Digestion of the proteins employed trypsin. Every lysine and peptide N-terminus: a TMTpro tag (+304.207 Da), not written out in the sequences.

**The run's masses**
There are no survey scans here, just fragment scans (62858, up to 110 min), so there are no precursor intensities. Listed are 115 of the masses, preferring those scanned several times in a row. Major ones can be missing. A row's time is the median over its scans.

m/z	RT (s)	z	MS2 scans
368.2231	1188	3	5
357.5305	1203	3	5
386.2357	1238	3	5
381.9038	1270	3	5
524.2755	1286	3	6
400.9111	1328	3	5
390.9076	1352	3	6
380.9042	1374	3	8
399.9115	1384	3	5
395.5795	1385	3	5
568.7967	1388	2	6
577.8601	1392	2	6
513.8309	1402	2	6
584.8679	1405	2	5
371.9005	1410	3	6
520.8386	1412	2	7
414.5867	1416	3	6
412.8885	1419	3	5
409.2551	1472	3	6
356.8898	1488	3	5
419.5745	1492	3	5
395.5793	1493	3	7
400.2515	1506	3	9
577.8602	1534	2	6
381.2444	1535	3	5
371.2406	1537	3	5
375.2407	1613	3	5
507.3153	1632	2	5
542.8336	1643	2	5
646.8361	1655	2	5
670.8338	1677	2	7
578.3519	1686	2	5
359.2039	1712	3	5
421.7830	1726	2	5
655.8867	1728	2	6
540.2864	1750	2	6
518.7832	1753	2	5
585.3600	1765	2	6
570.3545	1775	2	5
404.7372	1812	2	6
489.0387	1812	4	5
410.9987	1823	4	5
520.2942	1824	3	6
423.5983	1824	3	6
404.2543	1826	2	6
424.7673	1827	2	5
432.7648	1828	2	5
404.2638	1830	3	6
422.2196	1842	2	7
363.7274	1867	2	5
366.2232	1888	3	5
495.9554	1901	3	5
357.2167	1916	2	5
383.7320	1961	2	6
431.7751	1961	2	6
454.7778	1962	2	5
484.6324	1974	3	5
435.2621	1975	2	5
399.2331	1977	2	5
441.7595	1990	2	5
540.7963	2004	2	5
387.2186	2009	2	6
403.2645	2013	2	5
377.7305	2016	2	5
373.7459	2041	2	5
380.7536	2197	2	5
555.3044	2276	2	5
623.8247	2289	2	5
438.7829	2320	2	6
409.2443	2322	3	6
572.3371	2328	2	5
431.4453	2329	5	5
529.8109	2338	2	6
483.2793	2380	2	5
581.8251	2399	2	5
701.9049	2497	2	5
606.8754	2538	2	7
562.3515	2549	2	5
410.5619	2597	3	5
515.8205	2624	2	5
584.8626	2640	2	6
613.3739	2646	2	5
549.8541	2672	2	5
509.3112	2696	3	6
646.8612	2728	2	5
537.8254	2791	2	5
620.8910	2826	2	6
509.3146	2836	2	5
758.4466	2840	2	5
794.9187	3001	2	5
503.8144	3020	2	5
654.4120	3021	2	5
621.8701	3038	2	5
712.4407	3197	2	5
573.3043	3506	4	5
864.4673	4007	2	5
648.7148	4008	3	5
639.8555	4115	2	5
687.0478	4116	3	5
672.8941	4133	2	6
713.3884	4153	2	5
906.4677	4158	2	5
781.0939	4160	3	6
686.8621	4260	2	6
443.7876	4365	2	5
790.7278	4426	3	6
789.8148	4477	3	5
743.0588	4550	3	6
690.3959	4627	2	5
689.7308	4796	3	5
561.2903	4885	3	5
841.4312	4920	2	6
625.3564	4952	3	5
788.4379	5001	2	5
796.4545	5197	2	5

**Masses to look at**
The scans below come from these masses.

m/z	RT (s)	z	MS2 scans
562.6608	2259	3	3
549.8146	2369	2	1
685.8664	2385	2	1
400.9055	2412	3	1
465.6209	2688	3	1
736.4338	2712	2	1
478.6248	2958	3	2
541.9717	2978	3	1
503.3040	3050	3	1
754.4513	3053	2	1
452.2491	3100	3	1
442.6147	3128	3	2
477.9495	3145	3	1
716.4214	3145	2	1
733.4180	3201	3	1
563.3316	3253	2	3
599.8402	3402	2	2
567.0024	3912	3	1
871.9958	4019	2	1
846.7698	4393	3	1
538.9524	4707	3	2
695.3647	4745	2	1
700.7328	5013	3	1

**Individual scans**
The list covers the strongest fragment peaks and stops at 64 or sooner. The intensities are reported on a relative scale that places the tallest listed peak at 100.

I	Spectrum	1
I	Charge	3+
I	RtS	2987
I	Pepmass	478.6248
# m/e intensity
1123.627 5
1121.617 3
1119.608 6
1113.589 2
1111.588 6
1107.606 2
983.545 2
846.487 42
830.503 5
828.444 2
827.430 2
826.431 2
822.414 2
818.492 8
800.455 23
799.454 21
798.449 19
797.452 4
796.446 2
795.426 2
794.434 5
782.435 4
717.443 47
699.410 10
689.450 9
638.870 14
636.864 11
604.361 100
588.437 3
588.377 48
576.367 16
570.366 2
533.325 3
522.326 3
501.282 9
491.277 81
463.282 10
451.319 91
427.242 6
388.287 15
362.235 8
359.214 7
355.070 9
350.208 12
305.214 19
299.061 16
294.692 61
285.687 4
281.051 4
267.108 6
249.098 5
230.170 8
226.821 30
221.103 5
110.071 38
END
Possible peptides:
- GELLEHK - secure, 99%
Peak annotations: 451.319 y1+, 588.377 y2+, 294.692 y2++, 359.214 y3++, 830.503 y4+, 362.235 b1+, 491.277 b2+, 604.361 b3+, 717.443 b4+, 846.487 b5+, 983.545 b6+, 570.366 y2-H2O+, 699.410 y3-H2O+, 350.208 y3-H2O++, 463.282 a2+, 576.367 a3+, 689.450 a4+, 818.492 a5+, 249.098 int EH-H2O, 267.108 int EH, 110.071 imm. H, 305.214 intact tag

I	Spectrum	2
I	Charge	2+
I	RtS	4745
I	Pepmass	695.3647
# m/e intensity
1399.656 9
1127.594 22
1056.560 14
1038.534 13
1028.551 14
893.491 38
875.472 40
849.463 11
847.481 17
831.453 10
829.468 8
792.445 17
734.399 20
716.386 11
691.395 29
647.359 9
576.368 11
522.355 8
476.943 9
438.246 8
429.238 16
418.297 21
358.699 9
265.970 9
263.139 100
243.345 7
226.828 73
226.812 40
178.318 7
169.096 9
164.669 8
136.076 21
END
Possible peptides:
- IGTDTTYAPF - secure, 99%
Peak annotations: 263.139 y2+, 418.297 b1+, 576.368 b3+, 691.395 b4+, 792.445 b5+, 893.491 b6+, 1056.560 b7+, 1127.594 b8+, 875.472 b6-H2O+, 1038.534 b7-H2O+, 169.096 int AP, 136.076 imm. Y

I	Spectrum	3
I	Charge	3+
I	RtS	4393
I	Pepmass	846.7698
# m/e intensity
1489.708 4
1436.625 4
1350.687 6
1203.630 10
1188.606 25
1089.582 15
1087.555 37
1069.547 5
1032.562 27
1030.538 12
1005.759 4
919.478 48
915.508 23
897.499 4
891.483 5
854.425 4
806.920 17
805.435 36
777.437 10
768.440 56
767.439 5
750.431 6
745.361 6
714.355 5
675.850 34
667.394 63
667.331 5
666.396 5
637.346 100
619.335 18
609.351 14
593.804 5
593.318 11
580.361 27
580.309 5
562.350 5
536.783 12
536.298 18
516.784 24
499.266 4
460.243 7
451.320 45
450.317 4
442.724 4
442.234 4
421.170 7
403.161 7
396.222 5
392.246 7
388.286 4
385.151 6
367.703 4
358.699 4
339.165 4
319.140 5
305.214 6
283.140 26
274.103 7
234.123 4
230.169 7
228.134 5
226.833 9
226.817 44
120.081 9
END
Possible peptides:
- SGSTPANLGNFTGDFTSEK - secure, 99%
Peak annotations: 451.320 y1+, 580.361 y2+, 667.394 y3+, 768.440 y4+, 915.508 y5+, 1030.538 y6+, 1087.555 y7+, 1188.606 y8+, 392.246 b1+, 536.298 b3+, 637.346 b4+, 805.435 b6+, 919.478 b7+, 1032.562 b8+, 1089.582 b9+, 1203.630 b10+, 1350.687 b11+, 562.350 y2-H2O+, 750.431 y4-H2O+, 897.499 y5-H2O+, 1069.547 y7-H2O+, 1489.708 y11-NH3+, 745.361 y11-NH3++, 619.335 b4-H2O+, 609.351 a4+, 777.437 a6+, 891.483 a7+, 228.134 int NL, 274.103 int TGD, 283.140 int PAN, 319.140 int GNF, 396.222 int PANL, 421.170 int FTGD, 120.081 imm. F, 305.214 intact tag

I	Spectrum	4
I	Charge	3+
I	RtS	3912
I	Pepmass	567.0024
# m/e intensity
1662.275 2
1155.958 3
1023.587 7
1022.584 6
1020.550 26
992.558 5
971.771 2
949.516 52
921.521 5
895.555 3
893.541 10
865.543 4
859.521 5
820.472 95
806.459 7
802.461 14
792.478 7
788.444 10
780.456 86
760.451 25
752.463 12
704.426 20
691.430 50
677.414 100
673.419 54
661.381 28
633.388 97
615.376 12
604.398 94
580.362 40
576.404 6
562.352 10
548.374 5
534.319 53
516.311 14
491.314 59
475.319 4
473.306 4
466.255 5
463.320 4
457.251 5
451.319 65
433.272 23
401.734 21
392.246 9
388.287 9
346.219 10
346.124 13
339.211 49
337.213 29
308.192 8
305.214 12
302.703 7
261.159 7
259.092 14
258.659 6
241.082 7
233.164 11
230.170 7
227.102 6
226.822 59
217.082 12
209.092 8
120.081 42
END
Possible peptides:
- QTVFIEPEK - secure, 99%
Peak annotations: 451.319 y1+, 580.362 y2+, 677.414 y3+, 339.211 y3++, 806.459 y4+, 433.272 b1+, 534.319 b2+, 633.388 b3+, 780.456 b4+, 893.541 b5+, 1022.584 b6+, 562.352 y2-H2O+, 788.444 y4-H2O+, 516.311 b2-H2O+, 615.376 b3-H2O+, 752.463 a4+, 865.543 a5+, 209.092 int EP-H2O, 227.102 int EP, 233.164 int FI-CO, 261.159 int FI, 120.081 imm. F, 305.214 intact tag, 1023.587 b6+ M+1

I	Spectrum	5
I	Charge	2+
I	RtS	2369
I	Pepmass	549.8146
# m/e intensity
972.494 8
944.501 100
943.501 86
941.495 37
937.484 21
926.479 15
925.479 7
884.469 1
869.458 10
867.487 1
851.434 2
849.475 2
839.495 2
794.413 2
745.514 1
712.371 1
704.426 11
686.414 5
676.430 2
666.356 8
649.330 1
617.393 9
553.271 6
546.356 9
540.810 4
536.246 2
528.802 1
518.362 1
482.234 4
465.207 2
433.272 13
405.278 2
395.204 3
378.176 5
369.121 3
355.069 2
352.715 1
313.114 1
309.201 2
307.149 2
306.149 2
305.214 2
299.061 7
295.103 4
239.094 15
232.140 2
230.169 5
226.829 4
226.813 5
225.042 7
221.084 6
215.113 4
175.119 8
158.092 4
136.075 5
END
Possible peptides:
- QIASYGR - secure, 99%
Peak annotations: 175.119 y1+, 232.140 y2+, 395.204 y3+, 482.234 y4+, 553.271 y5+, 666.356 y6+, 433.272 b1+, 546.356 b2+, 617.393 b3+, 704.426 b4+, 867.487 b5+, 158.092 y1-NH3+, 215.113 y2-NH3+, 378.176 y3-NH3+, 465.207 y4-NH3+, 536.246 y5-NH3+, 649.330 y6-NH3+, 686.414 b4-H2O+, 849.475 b5-H2O+, 405.278 a1+, 518.362 a2+, 676.430 a4+, 839.495 a5+, 540.810 parent-H2O++, 136.075 imm. Y, 305.214 intact tag

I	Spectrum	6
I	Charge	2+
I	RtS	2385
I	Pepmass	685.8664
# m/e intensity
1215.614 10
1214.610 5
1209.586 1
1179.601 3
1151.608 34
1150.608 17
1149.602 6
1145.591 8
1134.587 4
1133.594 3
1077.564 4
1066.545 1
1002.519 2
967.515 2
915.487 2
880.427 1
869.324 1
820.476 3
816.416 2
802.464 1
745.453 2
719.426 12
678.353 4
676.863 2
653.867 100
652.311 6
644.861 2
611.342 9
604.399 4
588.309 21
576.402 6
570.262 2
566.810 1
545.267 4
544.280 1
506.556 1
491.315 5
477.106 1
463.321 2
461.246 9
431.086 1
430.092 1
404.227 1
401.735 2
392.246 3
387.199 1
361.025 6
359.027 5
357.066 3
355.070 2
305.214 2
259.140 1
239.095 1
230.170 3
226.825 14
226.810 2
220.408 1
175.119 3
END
Possible peptides:
- SVIDTM[+15.9949]QTR - secure, 99%
Peak annotations: 175.119 y1+, 404.227 y3+, 652.311 y5+, 880.427 y7+, 392.246 b1+, 491.315 b2+, 604.399 b3+, 719.426 b4+, 820.476 b5+, 967.515 b6+, 259.140 y2-NH3+, 387.199 y3-NH3+, 588.309 y5-CH4SO+, 915.487 y8-CH4SO+, 802.464 b5-H2O+, 1077.564 b7-H2O+, 1179.601 b8-NH3+, 463.321 a2+, 576.402 a3+, 653.867 parent-CH4SO++, 676.863 parent-H2O++, 305.214 intact tag

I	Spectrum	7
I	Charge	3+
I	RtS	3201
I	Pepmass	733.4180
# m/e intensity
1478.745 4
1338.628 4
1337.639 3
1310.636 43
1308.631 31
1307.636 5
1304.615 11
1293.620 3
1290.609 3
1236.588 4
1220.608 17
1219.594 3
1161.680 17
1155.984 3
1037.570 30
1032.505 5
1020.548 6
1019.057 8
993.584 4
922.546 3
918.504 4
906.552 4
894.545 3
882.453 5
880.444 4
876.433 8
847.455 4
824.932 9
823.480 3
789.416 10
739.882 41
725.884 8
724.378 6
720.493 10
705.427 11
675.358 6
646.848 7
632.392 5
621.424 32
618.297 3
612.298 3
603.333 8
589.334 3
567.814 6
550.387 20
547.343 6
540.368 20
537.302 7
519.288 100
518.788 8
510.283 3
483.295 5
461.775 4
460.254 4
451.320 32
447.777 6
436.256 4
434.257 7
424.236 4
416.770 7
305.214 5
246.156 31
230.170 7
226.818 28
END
Possible peptides:
- RYQAVDPASGEVAVK - secure, 99%
Peak annotations: 451.320 y1+, 550.387 y2+, 621.424 y3+, 720.493 y4+, 906.552 y6+, 993.584 y7+, 1161.680 y9+, 823.480 b4+, 922.546 b5+, 461.775 b5++, 1037.570 b6+, 519.288 b6++, 567.814 b7++, 603.333 b8++, 646.848 b9++, 675.358 b10++, 1478.745 b11+, 739.882 b11++, 789.416 b12++, 824.932 b13++, 1020.548 b6-NH3+, 510.283 b6-H2O++, 894.545 a5+, 305.214 intact tag

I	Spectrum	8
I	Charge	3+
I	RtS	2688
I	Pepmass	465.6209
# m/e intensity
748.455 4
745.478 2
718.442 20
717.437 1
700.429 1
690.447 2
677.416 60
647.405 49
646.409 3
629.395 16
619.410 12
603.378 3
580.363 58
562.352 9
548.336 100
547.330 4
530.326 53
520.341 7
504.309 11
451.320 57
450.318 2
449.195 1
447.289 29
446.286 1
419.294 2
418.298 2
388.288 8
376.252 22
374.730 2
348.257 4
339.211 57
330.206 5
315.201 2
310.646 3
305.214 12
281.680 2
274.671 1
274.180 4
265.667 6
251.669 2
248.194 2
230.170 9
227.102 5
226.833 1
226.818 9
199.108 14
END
Possible peptides:
- AATVAPEK - secure, 99%
Peak annotations: 451.320 y1+, 580.363 y2+, 677.416 y3+, 339.211 y3++, 748.455 y4+, 374.730 y4++, 376.252 b1+, 447.289 b2+, 548.336 b3+, 647.405 b4+, 718.442 b5+, 562.352 y2-H2O+, 281.680 y2-H2O++, 330.206 y3-H2O++, 530.326 b3-H2O+, 629.395 b4-H2O+, 700.429 b5-H2O+, 348.257 a1+, 419.294 a2+, 520.341 a3+, 619.410 a4+, 690.447 a5+, 199.108 int PE-CO, 227.102 int PE, 305.214 intact tag

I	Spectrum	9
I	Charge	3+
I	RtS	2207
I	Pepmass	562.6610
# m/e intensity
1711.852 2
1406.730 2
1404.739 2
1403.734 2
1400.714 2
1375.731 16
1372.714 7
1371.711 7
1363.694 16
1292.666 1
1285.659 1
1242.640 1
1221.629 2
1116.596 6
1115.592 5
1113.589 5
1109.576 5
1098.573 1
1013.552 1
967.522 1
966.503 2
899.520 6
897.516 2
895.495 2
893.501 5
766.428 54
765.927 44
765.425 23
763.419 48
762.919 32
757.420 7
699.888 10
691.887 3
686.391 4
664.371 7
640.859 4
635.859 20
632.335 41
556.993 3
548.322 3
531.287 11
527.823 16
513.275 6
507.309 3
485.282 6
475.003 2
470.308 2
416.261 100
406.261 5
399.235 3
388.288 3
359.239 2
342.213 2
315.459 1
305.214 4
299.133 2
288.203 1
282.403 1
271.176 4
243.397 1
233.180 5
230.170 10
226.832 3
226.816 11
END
Possible peptides:
- TTKDTN[+0.9840]GALR - secure, 99%
Peak annotations: 288.203 y2+, 359.239 y3+, 416.261 y4+, 531.287 y5+, 632.335 y6+, 640.859 y9++, 406.261 b1+, 507.309 b2+, 470.308 b3++, 527.823 b4++, 635.859 b6++, 664.371 b7++, 699.888 b8++, 271.176 y2-NH3+, 342.213 y3-NH3+, 399.235 y4-NH3+, 305.214 intact tag

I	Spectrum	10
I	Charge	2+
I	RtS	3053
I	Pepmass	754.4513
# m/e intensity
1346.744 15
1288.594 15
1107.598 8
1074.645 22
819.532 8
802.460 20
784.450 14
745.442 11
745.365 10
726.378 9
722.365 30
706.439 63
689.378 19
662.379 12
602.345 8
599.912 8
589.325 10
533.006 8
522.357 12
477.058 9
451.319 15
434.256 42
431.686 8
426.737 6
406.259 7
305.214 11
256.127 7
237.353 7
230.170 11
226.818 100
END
Possible peptides:
- EPASIPSAK - secure, 99%
Peak annotations: 451.319 y1+, 522.357 y2+, 706.439 y4+, 1074.645 y8+, 434.256 b1+, 602.345 b3+, 689.378 b4+, 802.460 b5+, 784.450 b5-H2O+, 406.259 a1+, 745.442 parent-H2O++, 256.127 int PAS, 305.214 intact tag

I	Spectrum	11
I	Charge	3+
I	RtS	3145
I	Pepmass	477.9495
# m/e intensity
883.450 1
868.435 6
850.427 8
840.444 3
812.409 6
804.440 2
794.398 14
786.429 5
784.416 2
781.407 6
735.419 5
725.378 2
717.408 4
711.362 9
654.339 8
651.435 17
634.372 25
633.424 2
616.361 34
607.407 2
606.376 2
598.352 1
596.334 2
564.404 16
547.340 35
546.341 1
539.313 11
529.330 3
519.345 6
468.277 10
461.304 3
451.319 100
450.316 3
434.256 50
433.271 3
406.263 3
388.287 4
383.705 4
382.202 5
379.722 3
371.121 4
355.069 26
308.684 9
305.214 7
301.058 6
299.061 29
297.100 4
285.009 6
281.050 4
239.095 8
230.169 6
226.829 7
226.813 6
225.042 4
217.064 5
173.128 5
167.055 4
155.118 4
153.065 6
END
Possible peptides:
- EISM[+15.9949]SIK - secure, 99%
Peak annotations: 451.319 y1+, 564.404 y2+, 651.435 y3+, 434.256 b1+, 547.340 b2+, 634.372 b3+, 781.407 b4+, 868.435 b5+, 633.424 y3-H2O+, 529.330 b2-H2O+, 616.361 b3-H2O+, 717.408 b4-CH4SO+, 804.440 b5-CH4SO+, 850.427 b5-H2O+, 406.263 a1+, 519.345 a2+, 606.376 a3+, 840.444 a5+, 305.214 intact tag

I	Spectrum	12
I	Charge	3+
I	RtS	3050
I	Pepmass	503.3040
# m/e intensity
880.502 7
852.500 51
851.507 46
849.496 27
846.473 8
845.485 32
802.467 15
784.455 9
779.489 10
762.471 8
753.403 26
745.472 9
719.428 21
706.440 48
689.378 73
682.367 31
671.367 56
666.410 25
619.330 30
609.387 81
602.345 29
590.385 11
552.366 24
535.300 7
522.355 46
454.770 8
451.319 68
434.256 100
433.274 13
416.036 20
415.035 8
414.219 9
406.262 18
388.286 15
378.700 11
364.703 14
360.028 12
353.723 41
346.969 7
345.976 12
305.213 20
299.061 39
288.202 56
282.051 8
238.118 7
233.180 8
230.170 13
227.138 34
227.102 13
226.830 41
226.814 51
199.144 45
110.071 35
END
Same neutral mass as scan 10, in a different charge state and at about the same time. Shared peaks include that scan's b1+, b3+, b4+, b5+, y1+, y2+ and y4+.
Possible peptides:
- EPASIPSAK - secure, 99%
Peak annotations: 451.319 y1+, 522.355 y2+, 609.387 y3+, 706.440 y4+, 353.723 y4++, 434.256 b1+, 602.345 b3+, 689.378 b4+, 802.467 b5+, 671.367 b4-H2O+, 784.455 b5-H2O+, 406.262 a1+, 305.213 intact tag

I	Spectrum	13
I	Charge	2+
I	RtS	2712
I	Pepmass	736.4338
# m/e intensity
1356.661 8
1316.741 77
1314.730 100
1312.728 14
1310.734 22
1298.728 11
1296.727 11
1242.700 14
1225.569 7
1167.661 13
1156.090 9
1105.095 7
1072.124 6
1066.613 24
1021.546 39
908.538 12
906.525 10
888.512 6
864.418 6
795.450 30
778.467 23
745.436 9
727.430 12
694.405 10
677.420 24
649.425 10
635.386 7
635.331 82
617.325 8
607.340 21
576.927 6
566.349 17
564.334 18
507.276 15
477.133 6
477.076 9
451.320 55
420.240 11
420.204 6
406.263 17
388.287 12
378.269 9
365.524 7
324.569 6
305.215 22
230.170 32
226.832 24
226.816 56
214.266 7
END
Possible peptides:
- TGTLTQDK - secure, 99%
Peak annotations: 451.320 y1+, 566.349 y2+, 694.405 y3+, 795.450 y4+, 908.538 y5+, 1066.613 y7+, 406.263 b1+, 564.334 b3+, 677.420 b4+, 778.467 b5+, 906.525 b6+, 1021.546 b7+, 888.512 b6-H2O+, 378.269 a1+, 649.425 a4+, 727.430 parent-H2O++, 305.215 intact tag

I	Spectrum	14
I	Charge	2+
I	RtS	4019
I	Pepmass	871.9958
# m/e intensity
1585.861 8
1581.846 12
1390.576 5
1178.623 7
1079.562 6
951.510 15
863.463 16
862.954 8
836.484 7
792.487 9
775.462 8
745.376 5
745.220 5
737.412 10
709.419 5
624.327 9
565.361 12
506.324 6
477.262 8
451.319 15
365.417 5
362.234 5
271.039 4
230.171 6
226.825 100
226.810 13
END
Possible peptides:
- GDFIVN[+0.9840]QVNK - secure, 99%
Peak annotations: 451.319 y1+, 565.361 y2+, 792.487 y4+, 362.234 b1+, 477.262 b2+, 624.327 b3+, 737.412 b4+, 836.484 b5+, 951.510 b6+, 1079.562 b7+, 1178.623 b8+, 775.462 y4-NH3+, 709.419 a4+

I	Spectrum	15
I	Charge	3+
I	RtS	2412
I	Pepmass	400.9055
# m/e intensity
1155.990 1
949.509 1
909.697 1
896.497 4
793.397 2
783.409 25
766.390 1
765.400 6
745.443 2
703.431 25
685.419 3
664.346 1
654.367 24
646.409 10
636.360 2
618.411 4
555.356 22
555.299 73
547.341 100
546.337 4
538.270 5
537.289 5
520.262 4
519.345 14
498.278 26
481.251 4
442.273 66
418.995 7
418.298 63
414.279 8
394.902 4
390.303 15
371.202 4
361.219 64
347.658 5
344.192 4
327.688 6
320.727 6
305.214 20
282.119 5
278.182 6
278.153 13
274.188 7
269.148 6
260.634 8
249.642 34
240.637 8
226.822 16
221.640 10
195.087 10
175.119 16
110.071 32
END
Possible peptides:
- LEVGHSVR - secure, 99%
Peak annotations: 175.119 y1+, 274.188 y2+, 361.219 y3+, 498.278 y4+, 249.642 y4++, 555.299 y5+, 278.153 y5++, 654.367 y6+, 327.688 y6++, 783.409 y7+, 418.298 b1+, 547.341 b2+, 646.409 b3+, 703.431 b4+, 344.192 y3-NH3+, 481.251 y4-NH3+, 240.637 y4-H2O++, 537.289 y5-H2O+, 538.270 y5-NH3+, 269.148 y5-H2O++, 636.360 y6-H2O+, 765.400 y7-H2O+, 766.390 y7-NH3+, 685.419 b4-H2O+, 390.303 a1+, 519.345 a2+, 618.411 a3+, 394.902 parent-H2O+++, 195.087 int GH, 282.119 int GHS, 110.071 imm. H, 305.214 intact tag

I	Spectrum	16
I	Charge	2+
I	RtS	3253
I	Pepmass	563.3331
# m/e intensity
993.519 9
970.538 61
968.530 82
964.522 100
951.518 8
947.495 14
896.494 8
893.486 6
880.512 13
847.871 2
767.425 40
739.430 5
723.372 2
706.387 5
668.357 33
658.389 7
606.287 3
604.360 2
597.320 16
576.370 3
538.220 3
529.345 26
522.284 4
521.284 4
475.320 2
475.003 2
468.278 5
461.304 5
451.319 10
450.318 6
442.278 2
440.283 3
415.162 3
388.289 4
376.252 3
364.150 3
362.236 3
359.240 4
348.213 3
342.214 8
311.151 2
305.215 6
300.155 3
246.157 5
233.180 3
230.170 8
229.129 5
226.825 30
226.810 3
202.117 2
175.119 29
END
Possible peptides:
- YEAVLAR - secure, 99%
Peak annotations: 175.119 y1+, 246.157 y2+, 359.240 y3+, 529.345 y5+, 658.389 y6+, 468.278 b1+, 597.320 b2+, 668.357 b3+, 767.425 b4+, 880.512 b5+, 229.129 y2-NH3+, 342.214 y3-NH3+, 440.283 a1+, 739.430 a4+, 300.155 int EAV, 305.215 intact tag

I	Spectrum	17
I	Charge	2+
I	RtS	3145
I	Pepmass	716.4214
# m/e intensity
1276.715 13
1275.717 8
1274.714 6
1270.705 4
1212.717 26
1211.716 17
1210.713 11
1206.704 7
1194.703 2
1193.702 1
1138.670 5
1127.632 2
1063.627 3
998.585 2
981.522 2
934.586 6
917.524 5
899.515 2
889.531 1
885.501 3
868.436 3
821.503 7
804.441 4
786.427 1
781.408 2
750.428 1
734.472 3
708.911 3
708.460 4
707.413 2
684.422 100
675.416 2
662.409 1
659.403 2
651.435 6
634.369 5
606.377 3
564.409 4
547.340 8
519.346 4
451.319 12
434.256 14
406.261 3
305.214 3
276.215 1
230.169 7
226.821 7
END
Same neutral mass as scan 11, in a different charge state and at about the same time. The peaks in common include scan 11's b1+, b2+, b3+, b4+, b5+, y1+ and y3+.
Possible peptides:
- EISM[+15.9949]SIK - secure, 99%
Peak annotations: 451.319 y1+, 651.435 y3+, 885.501 y5+, 998.585 y6+, 434.256 b1+, 547.340 b2+, 634.369 b3+, 781.408 b4+, 868.436 b5+, 981.522 b6+, 734.472 y4-CH4SO+, 821.503 y5-CH4SO+, 934.586 y6-CH4SO+, 804.441 b5-CH4SO+, 917.524 b6-CH4SO+, 406.261 a1+, 519.346 a2+, 606.377 a3+, 684.422 parent-CH4SO++, 707.413 parent-H2O++, 305.214 intact tag

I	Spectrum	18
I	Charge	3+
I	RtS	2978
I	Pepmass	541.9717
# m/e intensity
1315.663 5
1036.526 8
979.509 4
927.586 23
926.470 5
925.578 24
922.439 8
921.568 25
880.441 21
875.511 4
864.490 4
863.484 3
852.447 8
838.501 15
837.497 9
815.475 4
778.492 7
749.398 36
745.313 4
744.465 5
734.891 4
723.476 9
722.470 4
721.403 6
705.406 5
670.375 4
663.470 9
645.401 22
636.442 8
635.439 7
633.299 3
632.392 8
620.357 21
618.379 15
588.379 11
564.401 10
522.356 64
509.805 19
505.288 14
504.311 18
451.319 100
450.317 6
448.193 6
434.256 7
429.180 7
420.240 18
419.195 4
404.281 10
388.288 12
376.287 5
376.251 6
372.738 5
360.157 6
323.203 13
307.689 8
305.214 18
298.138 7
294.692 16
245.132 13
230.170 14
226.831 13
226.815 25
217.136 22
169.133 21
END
Possible peptides:
- VTDEMVGHK - secure, 99%
Peak annotations: 451.319 y1+, 588.379 y2+, 294.692 y2++, 645.401 y3+, 323.203 y3++, 744.465 y4+, 372.738 y4++, 875.511 y5+, 404.281 b1+, 620.357 b3+, 749.398 b4+, 880.441 b5+, 979.509 b6+, 1036.526 b7+, 376.287 a1+, 721.403 a4+, 852.447 a5+, 360.157 int EMV, 305.214 intact tag

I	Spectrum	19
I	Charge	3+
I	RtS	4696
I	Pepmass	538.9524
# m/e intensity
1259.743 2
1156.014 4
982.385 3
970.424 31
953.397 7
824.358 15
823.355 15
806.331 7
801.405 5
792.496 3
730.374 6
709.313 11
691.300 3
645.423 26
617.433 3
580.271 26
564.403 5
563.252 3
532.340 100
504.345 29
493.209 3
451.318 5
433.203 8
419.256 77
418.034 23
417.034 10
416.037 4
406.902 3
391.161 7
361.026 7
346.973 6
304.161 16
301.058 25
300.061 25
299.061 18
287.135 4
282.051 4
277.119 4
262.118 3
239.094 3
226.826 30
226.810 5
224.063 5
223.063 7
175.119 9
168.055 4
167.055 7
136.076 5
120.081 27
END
Possible peptides:
- NIIFNEFEER - secure, 99%
Peak annotations: 175.119 y1+, 304.161 y2+, 433.203 y3+, 580.271 y4+, 709.313 y5+, 823.355 y6+, 970.424 y7+, 419.256 b1+, 532.340 b2+, 645.423 b3+, 792.496 b4+, 287.135 y2-NH3+, 691.300 y5-H2O+, 806.331 y6-NH3+, 953.397 y7-NH3+, 504.345 a2+, 617.433 a3+, 262.118 int FN, 277.119 int EF, 391.161 int FNE, 120.081 imm. F, 824.358 y6+ M+1

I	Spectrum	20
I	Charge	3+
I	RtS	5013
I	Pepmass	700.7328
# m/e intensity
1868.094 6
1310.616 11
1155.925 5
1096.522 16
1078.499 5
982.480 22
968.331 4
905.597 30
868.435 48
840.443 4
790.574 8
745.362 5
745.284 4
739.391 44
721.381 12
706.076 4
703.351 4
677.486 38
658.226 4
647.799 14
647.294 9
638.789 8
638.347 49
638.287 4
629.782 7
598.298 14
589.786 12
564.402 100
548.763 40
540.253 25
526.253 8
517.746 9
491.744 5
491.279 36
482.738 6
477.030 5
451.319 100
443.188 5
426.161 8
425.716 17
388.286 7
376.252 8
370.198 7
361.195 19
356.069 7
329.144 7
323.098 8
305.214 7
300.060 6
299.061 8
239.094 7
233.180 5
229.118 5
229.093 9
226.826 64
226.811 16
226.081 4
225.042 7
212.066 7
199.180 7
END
Possible peptides:
- ADFTENNVDLLLK - secure, 99%
Peak annotations: 451.319 y1+, 564.402 y2+, 677.486 y3+, 790.574 y4+, 905.597 y5+, 376.252 b1+, 491.279 b2+, 638.347 b3+, 739.391 b4+, 868.435 b5+, 982.480 b6+, 1096.522 b7+, 1310.616 b9+, 721.381 b4-H2O+, 840.443 a5+, 229.093 int NN, 229.118 int DL, 329.144 int NVD, 443.188 int NNVD, 305.214 intact tag

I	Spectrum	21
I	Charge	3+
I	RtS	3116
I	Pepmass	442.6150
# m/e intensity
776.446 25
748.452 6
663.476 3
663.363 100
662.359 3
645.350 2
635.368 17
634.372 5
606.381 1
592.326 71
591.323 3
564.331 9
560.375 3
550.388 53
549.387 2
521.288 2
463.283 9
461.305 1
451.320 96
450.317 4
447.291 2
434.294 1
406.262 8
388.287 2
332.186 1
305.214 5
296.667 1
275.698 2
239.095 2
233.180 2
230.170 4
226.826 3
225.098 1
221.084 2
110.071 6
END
Possible peptides:
- TGEALVK - probable, 95%
Peak annotations: 451.320 y1+, 550.388 y2+, 275.698 y2++, 663.476 y3+, 406.262 b1+, 463.283 b2+, 592.326 b3+, 663.363 b4+, 776.446 b5+, 434.294 y1-NH3+, 645.350 b4-H2O+, 564.331 a3+, 635.368 a4+, 748.452 a5+, 305.214 intact tag

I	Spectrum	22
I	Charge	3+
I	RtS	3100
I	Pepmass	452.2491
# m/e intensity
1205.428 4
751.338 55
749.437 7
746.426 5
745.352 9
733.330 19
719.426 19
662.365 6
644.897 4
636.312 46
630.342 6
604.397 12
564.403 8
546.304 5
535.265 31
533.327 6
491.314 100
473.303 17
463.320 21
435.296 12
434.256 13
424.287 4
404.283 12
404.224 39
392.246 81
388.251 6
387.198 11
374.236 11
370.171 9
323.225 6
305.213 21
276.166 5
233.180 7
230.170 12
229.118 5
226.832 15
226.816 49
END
Against scan 6, this peptide measures about 15.99 Da lighter. Recurring here: that scan's b1+, b2+, b3+, b4+ and y3+. Shifted by that mass: scan 6's y5+ to 636.312.
Possible peptides:
- SVIDTMQTR - secure, 99%
Peak annotations: 276.166 y2+, 404.224 y3+, 535.265 y4+, 636.312 y5+, 751.338 y6+, 392.246 b1+, 491.314 b2+, 604.397 b3+, 719.426 b4+, 387.198 y3-NH3+, 733.330 y6-H2O+, 473.303 b2-H2O+, 463.320 a2+, 229.118 int ID, 305.213 intact tag

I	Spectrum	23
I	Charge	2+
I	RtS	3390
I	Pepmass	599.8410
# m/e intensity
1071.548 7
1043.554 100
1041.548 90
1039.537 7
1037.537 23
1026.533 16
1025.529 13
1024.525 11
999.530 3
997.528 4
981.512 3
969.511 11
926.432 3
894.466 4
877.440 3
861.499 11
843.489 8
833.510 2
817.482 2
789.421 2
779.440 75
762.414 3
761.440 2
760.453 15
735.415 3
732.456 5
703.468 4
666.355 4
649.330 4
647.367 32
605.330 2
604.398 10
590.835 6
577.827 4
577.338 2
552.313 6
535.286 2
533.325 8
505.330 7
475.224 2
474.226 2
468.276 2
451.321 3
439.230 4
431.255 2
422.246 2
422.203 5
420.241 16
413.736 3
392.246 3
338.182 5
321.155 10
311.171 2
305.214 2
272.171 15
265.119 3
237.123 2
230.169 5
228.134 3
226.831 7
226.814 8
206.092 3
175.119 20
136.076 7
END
Possible peptides:
- DLNLTYR - secure, 99%
Peak annotations: 175.119 y1+, 338.182 y2+, 439.230 y3+, 552.313 y4+, 666.355 y5+, 779.440 y6+, 420.241 b1+, 533.325 b2+, 647.367 b3+, 760.453 b4+, 861.499 b5+, 321.155 y2-NH3+, 422.203 y3-NH3+, 535.286 y4-NH3+, 649.330 y5-NH3+, 762.414 y6-NH3+, 843.489 b5-H2O+, 392.246 a1+, 505.330 a2+, 732.456 a4+, 833.510 a5+, 590.835 parent-H2O++, 136.076 imm. Y, 305.214 intact tag

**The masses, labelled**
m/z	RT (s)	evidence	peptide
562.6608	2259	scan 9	TTKDTN[+0.9840]GALR
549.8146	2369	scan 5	QIASYGR
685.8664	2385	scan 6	SVIDTM[+15.9949]QTR
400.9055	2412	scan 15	LEVGHSVR
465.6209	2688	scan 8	AATVAPEK
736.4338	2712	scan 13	TGTLTQDK
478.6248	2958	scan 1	GELLEHK
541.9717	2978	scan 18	VTDEMVGHK
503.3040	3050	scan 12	EPASIPSAK
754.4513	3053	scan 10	EPASIPSAK
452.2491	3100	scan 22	SVIDTMQTR
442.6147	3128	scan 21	TGEALVK
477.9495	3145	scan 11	EISM[+15.9949]SIK
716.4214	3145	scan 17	EISM[+15.9949]SIK
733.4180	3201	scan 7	RYQAVDPASGEVAVK
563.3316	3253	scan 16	YEAVLAR
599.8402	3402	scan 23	DLNLTYR
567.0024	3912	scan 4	QTVFIEPEK
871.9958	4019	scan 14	GDFIVN[+0.9840]QVNK
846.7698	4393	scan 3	SGSTPANLGNFTGDFTSEK
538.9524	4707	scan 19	NIIFNEFEER
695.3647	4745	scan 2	IGTDTTYAPF
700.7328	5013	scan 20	ADFTENNVDLLLK